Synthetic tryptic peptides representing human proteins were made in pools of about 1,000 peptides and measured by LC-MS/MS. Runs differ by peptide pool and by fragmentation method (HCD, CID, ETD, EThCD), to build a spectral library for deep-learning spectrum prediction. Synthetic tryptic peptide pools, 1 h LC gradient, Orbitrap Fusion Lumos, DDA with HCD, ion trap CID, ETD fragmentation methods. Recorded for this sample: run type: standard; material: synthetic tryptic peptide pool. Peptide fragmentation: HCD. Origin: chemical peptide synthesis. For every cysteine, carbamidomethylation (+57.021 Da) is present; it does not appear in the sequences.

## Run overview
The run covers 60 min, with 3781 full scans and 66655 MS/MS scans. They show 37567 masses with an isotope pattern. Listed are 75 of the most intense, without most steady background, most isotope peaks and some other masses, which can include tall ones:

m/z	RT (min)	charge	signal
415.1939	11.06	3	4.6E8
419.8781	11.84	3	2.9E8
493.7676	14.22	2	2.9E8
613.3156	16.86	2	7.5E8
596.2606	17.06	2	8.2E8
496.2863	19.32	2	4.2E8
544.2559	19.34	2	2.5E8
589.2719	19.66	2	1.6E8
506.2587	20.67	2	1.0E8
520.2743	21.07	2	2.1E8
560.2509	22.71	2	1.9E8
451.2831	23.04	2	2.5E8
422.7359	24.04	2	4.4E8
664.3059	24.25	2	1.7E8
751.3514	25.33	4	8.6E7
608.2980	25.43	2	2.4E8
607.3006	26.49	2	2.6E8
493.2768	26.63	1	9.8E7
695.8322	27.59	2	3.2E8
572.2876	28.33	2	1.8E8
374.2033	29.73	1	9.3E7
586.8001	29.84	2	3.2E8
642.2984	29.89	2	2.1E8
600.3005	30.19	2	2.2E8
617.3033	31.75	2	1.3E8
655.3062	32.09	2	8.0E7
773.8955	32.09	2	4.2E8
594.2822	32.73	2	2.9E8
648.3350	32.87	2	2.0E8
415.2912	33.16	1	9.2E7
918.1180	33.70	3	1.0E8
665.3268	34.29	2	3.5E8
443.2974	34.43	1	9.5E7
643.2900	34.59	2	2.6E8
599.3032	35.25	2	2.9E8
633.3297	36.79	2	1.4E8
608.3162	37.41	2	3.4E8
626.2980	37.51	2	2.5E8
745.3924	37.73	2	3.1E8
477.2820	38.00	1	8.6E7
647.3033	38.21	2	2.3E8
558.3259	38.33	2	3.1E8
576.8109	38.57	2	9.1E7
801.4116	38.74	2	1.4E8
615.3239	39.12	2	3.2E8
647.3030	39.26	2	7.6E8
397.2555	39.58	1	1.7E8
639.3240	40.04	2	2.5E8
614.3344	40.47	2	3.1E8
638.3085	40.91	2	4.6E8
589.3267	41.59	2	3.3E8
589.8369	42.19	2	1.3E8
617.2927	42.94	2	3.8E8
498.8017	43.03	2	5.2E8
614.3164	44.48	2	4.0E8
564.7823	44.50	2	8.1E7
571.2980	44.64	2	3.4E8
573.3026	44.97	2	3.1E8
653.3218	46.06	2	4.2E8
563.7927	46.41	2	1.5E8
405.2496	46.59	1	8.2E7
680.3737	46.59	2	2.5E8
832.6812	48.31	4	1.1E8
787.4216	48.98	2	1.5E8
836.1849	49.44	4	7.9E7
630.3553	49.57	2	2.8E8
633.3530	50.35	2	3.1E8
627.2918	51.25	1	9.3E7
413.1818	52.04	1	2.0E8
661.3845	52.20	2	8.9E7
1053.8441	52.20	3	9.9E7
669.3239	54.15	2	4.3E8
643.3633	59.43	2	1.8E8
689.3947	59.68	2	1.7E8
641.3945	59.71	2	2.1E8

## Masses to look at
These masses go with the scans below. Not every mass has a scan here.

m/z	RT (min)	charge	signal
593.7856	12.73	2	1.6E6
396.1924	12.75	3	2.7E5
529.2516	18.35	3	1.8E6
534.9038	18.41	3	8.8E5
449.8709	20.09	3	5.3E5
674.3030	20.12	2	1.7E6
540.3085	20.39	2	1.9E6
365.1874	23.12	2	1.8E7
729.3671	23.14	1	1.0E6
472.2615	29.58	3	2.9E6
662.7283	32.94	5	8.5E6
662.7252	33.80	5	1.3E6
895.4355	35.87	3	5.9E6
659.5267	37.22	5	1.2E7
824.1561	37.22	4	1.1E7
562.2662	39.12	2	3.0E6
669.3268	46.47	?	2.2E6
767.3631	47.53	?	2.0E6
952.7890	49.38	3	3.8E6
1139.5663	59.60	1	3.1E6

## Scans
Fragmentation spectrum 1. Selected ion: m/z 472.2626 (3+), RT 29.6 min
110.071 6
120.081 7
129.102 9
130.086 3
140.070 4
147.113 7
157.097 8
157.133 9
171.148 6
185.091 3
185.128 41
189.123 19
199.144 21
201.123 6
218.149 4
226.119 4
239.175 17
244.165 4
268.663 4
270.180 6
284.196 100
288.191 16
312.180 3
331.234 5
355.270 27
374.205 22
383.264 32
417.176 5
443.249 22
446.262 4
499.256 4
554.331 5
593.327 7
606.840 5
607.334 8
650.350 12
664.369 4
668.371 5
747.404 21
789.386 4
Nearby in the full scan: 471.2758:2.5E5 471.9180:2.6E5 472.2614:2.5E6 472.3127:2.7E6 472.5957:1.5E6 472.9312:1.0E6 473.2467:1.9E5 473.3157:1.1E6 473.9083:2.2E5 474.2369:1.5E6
Interpretation: SPQKLNPGFDLAK (confidence 0.99)
Interpreted peaks: 443.249 [y12+++], 374.205 [y7++], 747.404 [y7], 650.350 [y6], 129.102 [y1-H2O], 157.097 [a2], 607.334 [y11-NH3++], 593.327 [y5], 120.081 [imm F], 147.113 [y1], 201.123 [y2-NH3], 417.176 [int. PGFD], 554.331 [b5], 606.840 [y11-H2O++], 668.371 [b6], 331.234 [y3], 446.262 [y4], 268.663 [b5-H2O++], 664.369 [y12++], 218.149 [y2], 185.091 [b2], 130.086 [y1-NH3]

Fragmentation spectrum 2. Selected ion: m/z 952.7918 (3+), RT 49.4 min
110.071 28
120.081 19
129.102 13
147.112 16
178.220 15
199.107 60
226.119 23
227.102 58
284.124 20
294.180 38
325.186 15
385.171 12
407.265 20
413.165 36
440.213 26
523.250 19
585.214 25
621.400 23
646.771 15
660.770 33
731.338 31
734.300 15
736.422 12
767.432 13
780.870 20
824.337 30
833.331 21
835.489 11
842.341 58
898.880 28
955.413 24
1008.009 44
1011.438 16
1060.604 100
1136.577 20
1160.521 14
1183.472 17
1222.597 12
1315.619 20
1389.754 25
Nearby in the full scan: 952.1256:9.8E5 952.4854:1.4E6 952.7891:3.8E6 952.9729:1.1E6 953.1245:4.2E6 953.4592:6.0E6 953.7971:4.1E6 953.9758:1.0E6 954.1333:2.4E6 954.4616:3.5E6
Interpretation: PEGEGDGSLPEDHFSELPQVDTILFK (confidence 0.99)
Interpreted peaks: 1060.604 [y9], 199.107 [a2], 227.102 [b2], 1008.009 [y17++], 294.180 [y2], 413.165 [b4], 660.770 [b13++], 824.337 [b9-H2O], 110.071 [imm H], 898.880 [b17++], 440.213 [int. PQVD], 585.214 [b6], 1389.754 [y12], 621.400 [y5], 226.119 [int. PQ], 833.331 [b16-H2O++], 284.124 [b3], 407.265 [y3], 1136.577 [y20++], 120.081 [imm F], 1183.472 [b12], 1011.438 [b19++], 147.112 [y1], 325.186 [int. PQV], 734.300 [b14++], 129.102 [y1-H2O], 1222.597 [y22++], 385.171 [a4], 736.422 [y6], 835.489 [y7]

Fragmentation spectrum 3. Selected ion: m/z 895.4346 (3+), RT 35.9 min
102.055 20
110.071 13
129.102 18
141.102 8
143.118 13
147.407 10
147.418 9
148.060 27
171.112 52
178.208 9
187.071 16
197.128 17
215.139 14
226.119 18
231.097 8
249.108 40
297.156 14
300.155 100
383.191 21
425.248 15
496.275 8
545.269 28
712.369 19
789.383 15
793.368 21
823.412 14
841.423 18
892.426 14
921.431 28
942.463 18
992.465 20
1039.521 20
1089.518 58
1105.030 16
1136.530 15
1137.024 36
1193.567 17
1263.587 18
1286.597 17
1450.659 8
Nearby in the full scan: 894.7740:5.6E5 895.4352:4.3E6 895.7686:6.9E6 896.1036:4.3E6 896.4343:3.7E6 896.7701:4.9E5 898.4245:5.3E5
Interpretation: LGELTM[+15.9949]QLHPVADSSPAGAKWTETE (confidence 0.99)
Interpreted peaks: 300.155 [b3], 1089.518 [y10], 171.112 [b2], 249.108 [y2], 1137.024 [y21++ M+1], 921.431 [y8], 545.269 [y10++], 148.060 [y1], 383.191 [int. PVAD], 793.368 [y6], 102.055 [imm E], 1039.521 [b9], 992.465 [y9], 1263.587 [y12], 226.119 [int. PAG], 197.128 [int. PV], 187.071 [int. GE], 425.248 [int. PAGAK], 1136.530 [y21++], 789.383 [b7], 215.139 [int. LT], 297.156 [int. PAGA], 143.118 [a2], 110.071 [imm H], 231.097 [y2-H2O], 496.275 [b5-H2O]

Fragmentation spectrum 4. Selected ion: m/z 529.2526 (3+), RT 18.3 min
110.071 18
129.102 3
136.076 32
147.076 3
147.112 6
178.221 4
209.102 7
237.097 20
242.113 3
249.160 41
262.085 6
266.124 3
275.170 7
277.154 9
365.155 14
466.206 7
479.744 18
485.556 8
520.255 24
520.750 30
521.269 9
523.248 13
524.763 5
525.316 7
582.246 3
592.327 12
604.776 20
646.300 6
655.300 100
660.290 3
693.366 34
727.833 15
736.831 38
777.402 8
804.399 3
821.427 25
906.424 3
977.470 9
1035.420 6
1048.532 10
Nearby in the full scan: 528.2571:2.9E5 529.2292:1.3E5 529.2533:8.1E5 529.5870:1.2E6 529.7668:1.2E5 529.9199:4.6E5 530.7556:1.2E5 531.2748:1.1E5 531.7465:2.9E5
Interpretation: LYTCAAEHDLHQK (confidence 0.99)
Interpreted peaks: 655.300 [y11++], 249.160 [a2], 736.831 [y12++], 136.076 [imm Y], 604.776 [y10++], 110.071 [imm H], 727.833 [y12-H2O++], 523.248 [p-H2O+++], 1048.532 [y9], 977.470 [y8], 277.154 [b2], 777.402 [y6], 525.316 [y4], 275.170 [y2], 262.085 [int. TC], 646.300 [y11-H2O++], 147.112 [y1], 524.763 [y9++], 129.102 [y1-H2O], 906.424 [y7], 266.124 [int. HQ]

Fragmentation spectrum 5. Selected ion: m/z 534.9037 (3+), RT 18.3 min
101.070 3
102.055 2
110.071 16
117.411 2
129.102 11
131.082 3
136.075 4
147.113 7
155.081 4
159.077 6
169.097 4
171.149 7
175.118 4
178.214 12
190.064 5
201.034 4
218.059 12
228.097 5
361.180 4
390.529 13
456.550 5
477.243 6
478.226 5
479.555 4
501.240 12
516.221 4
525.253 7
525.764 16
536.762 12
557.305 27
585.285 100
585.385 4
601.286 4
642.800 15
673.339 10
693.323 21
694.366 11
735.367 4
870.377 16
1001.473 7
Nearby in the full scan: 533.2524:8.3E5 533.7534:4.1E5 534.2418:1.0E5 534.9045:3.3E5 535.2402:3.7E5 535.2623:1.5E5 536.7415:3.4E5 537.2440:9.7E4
Interpretation: GCTDPAGSYHPVGER (confidence 0.99)
Interpreted peaks: 585.285 [y11++], 557.305 [y5], 693.323 [y13++], 110.071 [imm H], 642.800 [y12++], 536.762 [y10++], 501.240 [y9++], 218.059 [b2], 694.366 [y6], 1001.473 [y9], 190.064 [a2], 361.180 [y3], 169.097 [int. PA], 175.118 [y1], 136.075 [imm Y], 102.055 [imm E]

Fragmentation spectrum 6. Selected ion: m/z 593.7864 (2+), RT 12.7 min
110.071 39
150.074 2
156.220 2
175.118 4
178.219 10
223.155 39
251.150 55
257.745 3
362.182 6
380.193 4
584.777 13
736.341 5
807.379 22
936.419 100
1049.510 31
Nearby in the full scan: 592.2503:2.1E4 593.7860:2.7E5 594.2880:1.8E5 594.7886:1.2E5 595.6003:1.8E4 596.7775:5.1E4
Interpretation: HLEACSSVQR (confidence 0.99)
Interpreted peaks: 936.419 [y8], 251.150 [b2], 223.155 [a2], 110.071 [imm H], 1049.510 [y9], 807.379 [y7], 584.777 [p-H2O++], 362.182 [b3-H2O], 736.341 [y6], 380.193 [b3], 175.118 [y1]

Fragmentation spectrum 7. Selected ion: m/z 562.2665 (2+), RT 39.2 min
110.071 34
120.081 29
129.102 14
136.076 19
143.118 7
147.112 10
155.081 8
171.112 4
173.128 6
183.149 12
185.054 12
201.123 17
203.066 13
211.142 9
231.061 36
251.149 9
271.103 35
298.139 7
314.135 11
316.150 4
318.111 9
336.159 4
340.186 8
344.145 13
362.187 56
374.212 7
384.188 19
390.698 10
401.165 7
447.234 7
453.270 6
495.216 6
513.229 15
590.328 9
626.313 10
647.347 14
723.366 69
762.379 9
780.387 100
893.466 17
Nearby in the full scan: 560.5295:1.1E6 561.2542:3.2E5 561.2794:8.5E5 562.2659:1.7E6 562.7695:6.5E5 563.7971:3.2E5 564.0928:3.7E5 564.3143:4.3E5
Interpretation: DDLGPLELHD (confidence 0.99)
Interpreted peaks: 780.387 [y7], 723.366 [y6], 362.187 [y6++], 231.061 [b2], 271.103 [y2], 110.071 [imm H], 384.188 [y3], 893.466 [y8], 513.229 [y4], 203.066 [a2], 344.145 [b3], 183.149 [int. PL-CO], 390.698 [y7++], 626.313 [y5], 211.142 [int. PL], 590.328 [int. PLELH], 762.379 [y7-H2O], 251.149 [int. LH], 340.186 [int. PLE], 155.081 [int. GP], 401.165 [b4], 143.118 [int. LG-CO], 453.270 [int. PLEL], 495.216 [y4-H2O], 171.112 [int. LG], 316.150 [a3]

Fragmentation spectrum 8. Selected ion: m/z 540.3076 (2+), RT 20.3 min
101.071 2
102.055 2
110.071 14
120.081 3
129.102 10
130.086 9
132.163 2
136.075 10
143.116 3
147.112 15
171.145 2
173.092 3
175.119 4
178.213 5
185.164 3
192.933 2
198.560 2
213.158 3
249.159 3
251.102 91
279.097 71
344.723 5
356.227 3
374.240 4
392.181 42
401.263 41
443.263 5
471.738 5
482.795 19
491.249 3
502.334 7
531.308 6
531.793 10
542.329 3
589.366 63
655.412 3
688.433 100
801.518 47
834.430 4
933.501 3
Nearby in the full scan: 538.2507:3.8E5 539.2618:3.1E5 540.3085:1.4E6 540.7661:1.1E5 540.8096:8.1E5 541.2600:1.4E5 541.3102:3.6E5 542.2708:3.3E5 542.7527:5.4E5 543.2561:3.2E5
Interpretation: DYLVSKQVK (confidence 0.99)
Interpreted peaks: 688.433 [y6], 251.102 [a2], 279.097 [b2], 589.366 [y5], 801.518 [y7], 392.181 [b3], 401.263 [y7++], 482.795 [y8++], 147.112 [y1], 136.075 [imm Y], 129.102 [y1-H2O], 531.793 [p-NH3++], 130.086 [y1-NH3], 502.334 [y4], 531.308 [p-H2O++], 443.263 [int. VSKQ], 344.723 [y6++], 374.240 [y3], 834.430 [b7], 185.164 [int. LV-CO], 356.227 [y3-H2O], 933.501 [b8], 213.158 [int. LV], 491.249 [b4], 101.071 [imm Q]

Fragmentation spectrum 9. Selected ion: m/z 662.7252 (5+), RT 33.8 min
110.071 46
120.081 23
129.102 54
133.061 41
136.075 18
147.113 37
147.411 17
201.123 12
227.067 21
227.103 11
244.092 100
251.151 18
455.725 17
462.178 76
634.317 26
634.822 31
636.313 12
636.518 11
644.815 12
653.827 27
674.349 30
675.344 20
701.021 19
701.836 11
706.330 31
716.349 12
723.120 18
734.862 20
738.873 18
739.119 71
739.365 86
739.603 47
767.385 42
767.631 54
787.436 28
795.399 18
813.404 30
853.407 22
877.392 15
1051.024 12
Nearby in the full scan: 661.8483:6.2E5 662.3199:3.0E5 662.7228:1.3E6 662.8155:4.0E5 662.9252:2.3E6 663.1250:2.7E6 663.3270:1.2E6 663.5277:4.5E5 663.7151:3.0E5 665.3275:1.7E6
Interpretation: DQLGSSFHSHLPELHM[+15.9949]FQTEGKIGNQVEK (confidence 0.90)
Interpreted peaks: 244.092 [b2], 129.102 [y1-H2O], 110.071 [imm H], 147.113 [y1], 813.404 [y21+++], 674.349 [y6], 787.436 [y7], 653.827 [b12++], 120.081 [imm F], 227.067 [b2-NH3], 675.344 [y6 M+1], 701.021 [y18+++], 1051.024 [y18++], 644.815 [b12-H2O++]

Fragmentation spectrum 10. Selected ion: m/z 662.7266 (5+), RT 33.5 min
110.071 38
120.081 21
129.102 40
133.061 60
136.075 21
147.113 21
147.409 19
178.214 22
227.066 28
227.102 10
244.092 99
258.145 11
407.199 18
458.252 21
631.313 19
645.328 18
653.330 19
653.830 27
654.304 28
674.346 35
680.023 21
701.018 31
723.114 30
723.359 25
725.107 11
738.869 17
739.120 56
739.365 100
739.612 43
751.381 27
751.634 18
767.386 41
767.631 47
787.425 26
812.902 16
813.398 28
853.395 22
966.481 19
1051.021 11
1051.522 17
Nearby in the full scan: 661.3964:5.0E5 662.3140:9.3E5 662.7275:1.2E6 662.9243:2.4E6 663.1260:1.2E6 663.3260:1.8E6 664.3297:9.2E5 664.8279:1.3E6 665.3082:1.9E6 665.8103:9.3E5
Same precursor as scan 9 and at about the same time. Recurring here: that scan's b2, y1, y6, y7, y18++, y18+++ and y21+++.
Interpretation: DQLGSSFHSHLPELHM[+15.9949]FQTEGKIGNQVEK (confidence 0.90)
Interpreted peaks: 244.092 [b2], 129.102 [y1-H2O], 110.071 [imm H], 674.346 [y6], 701.018 [y18+++], 227.066 [b2-NH3], 813.398 [y21+++], 787.425 [y7], 147.113 [y1], 120.081 [imm F], 1051.522 [y18++ M+1], 812.902 [y14++], 258.145 [y2-H2O], 1051.021 [y18++], 227.102 [int. PE]

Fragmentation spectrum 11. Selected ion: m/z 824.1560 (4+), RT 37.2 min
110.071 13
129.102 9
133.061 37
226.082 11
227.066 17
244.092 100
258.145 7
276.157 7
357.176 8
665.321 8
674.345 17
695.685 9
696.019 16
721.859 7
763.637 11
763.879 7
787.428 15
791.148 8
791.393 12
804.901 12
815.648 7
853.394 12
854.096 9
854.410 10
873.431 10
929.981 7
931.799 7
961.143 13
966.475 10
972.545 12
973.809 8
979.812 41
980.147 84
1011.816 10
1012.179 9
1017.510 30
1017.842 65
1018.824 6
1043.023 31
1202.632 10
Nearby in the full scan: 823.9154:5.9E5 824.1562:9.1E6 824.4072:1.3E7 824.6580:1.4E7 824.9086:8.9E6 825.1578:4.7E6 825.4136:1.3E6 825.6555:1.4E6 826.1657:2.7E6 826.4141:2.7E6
Relative to scan 9, the neutral mass is about 15.99 Da lighter. Recurring here: that scan's b2, y6 and y7. Shifted by that mass, divided by the ion's charge: scan 9's y18++ to 1043.023, y18+++ to 695.685.
Interpretation: DQLGSSFHSHLPELHMFQTEGKIGNQVEK (confidence 0.90)
Interpreted peaks: 244.092 [b2], 980.147 [y26+++ M+1], 1017.842 [y27+++ M+1], 979.812 [y26+++], 1043.023 [y18++], 1017.510 [y27+++], 674.345 [y6], 227.066 [b2-NH3], 696.019 [y18+++ M+1], 787.428 [y7], 110.071 [imm H], 804.901 [y14++], 972.545 [y9], 226.082 [b2-H2O], 873.431 [y15++], 1202.632 [y11], 695.685 [y18+++], 129.102 [y1-H2O], 357.176 [b3], 931.799 [y24+++], 929.981 [y16++], 276.157 [y2], 258.145 [y2-H2O]

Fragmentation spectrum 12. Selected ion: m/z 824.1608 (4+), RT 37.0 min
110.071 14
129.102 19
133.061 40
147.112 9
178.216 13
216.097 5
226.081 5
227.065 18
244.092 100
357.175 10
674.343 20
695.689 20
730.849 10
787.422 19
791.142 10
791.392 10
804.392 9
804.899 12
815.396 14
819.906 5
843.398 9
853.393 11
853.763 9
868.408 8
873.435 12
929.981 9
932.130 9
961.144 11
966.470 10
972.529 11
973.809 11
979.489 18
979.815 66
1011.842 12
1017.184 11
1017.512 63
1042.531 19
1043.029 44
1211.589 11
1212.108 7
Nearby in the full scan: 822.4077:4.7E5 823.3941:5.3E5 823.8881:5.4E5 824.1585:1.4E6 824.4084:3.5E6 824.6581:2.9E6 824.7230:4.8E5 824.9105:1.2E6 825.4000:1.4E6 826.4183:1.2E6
The same precursor as scan 11 and at about the same time. Shared peaks include scan 11's y9, y14++, y15++, y16++, y18++, y18+++, y26+++ and y27+++.
Interpretation: DQLGSSFHSHLPELHMFQTEGKIGNQVEK (confidence 0.70) / DQLGSSFHSHLPELHMFQTQGKIGNQVEK isolated at M+1 (confidence 0.20)
The fragments do not clearly separate these candidates.
Interpreted peaks for the first candidate: 244.092 [b2], 979.815 [y26+++], 1017.512 [y27+++], 1043.029 [y18++], 695.689 [y18+++], 674.343 [y6], 129.102 [y1-H2O], 787.422 [y7], 227.065 [b2-NH3], 110.071 [imm H], 804.899 [y14++], 873.435 [y15++], 972.529 [y9], 1211.589 [y21++], 973.809 [b26+++], 730.849 [y13-NH3++], 357.175 [b3], 929.981 [y16++], 147.112 [y1], 853.763 [y22+++], 843.398 [b15++], 1212.108 [y21++ M+1], 216.097 [a2], 226.081 [b2-H2O], 819.906 [p-NH3++++]

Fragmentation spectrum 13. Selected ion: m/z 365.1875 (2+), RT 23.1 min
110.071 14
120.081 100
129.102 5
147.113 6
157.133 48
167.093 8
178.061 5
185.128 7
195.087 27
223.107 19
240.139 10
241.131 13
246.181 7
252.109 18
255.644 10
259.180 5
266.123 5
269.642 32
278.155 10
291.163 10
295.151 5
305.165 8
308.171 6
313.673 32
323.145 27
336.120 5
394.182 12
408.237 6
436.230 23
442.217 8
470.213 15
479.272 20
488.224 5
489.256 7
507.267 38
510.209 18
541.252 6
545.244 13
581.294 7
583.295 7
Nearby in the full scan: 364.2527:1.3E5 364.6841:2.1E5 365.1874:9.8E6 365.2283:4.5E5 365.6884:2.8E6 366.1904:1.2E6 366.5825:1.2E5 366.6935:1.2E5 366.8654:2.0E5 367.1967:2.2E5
Interpretation: ALGHGAFG (confidence 0.99)
Interpreted peaks: 120.081 [imm F], 157.133 [a2], 507.267 [b6], 195.087 [int. GH], 323.145 [int. GHGA], 436.230 [b5], 479.272 [a6], 223.107 [y2], 252.109 [int. GHG], 110.071 [imm H], 545.244 [y6], 167.093 [int. GH-CO], 185.128 [b2], 489.256 [b6-H2O], 308.171 [int. LGH], 408.237 [a5], 266.123 [int. HGA], 488.224 [y5]

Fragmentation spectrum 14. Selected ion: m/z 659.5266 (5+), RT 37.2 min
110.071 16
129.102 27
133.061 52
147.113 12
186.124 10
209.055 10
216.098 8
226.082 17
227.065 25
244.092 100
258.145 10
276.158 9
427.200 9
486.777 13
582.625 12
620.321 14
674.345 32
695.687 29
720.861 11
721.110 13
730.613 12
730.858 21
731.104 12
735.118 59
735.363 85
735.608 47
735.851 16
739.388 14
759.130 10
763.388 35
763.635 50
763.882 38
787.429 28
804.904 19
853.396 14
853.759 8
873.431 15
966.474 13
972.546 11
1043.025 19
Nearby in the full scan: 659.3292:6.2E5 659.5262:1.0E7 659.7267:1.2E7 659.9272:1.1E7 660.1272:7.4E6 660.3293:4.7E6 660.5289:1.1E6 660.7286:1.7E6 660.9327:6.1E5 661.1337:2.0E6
The same neutral mass as scan 11, at another charge and at about the same time. Shared peaks include scan 11's y2, y6, y7, y9, y14++, y15++, y18++ and y18+++.
Interpretation: DQLGSSFHSHLPELHMFQTEGKIGNQVEK (confidence 0.90)
Interpreted peaks: 244.092 [b2], 674.345 [y6], 695.687 [y18+++], 787.429 [y7], 129.102 [y1-H2O], 227.065 [b2-NH3], 804.904 [y14++], 1043.025 [y18++], 226.082 [b2-H2O], 110.071 [imm H], 873.431 [y15++], 739.388 [y13++], 620.321 [y16+++], 486.777 [y9++], 147.113 [y1], 582.625 [y15+++], 972.546 [y9], 186.124 [int. GK], 258.145 [y2-H2O], 276.158 [y2], 853.759 [y22+++], 216.098 [a2]

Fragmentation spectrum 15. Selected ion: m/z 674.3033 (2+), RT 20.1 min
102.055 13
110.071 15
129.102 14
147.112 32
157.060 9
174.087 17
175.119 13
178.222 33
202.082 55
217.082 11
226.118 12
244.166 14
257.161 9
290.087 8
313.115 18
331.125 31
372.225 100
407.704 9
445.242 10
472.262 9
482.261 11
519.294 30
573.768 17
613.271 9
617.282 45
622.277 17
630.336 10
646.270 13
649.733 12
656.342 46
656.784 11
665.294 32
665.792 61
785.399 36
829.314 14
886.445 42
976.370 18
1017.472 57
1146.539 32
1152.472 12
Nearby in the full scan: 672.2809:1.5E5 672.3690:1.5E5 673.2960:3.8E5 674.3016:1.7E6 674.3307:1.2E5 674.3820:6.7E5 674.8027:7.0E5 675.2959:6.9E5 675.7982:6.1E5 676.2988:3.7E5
Interpretation: NSEMTEHFPQK (confidence 0.99)
Interpreted peaks: 372.225 [y3], 665.792 [p-NH3++], 1017.472 [y8], 202.082 [b2], 656.342 [y5], 617.282 [y10++], 886.445 [y7], 785.399 [y6], 665.294 [p-H2O++], 147.112 [y1], 1146.539 [y9], 331.125 [b3], 519.294 [y4], 976.370 [b8], 313.115 [b3-H2O], 573.768 [y9++], 174.087 [a2], 110.071 [imm H], 829.314 [b7], 129.102 [y1-H2O], 102.055 [imm E], 226.118 [int. PQ], 217.082 [int. SE], 257.161 [y2-H2O]

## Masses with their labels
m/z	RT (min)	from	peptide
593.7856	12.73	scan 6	HLEACSSVQR
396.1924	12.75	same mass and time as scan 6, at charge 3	HLEACSSVQR
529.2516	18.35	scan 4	LYTCAAEHDLHQK
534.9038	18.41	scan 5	GCTDPAGSYHPVGER
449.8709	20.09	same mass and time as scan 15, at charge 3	NSEMTEHFPQK
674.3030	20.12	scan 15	NSEMTEHFPQK
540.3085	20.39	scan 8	DYLVSKQVK
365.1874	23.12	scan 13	ALGHGAFG
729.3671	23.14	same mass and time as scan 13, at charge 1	ALGHGAFG
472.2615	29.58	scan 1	SPQKLNPGFDLAK
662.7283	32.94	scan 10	DQLGSSFHSHLPELHM[+15.9949]FQTEGKIGNQVEK
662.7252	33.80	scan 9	DQLGSSFHSHLPELHM[+15.9949]FQTEGKIGNQVEK
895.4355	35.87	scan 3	LGELTM[+15.9949]QLHPVADSSPAGAKWTETE
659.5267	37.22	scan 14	DQLGSSFHSHLPELHMFQTEGKIGNQVEK
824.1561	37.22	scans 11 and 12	DQLGSSFHSHLPELHMFQTEGKIGNQVEK
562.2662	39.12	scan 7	DDLGPLELHD
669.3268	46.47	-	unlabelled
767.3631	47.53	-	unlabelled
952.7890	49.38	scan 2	PEGEGDGSLPEDHFSELPQVDTILFK
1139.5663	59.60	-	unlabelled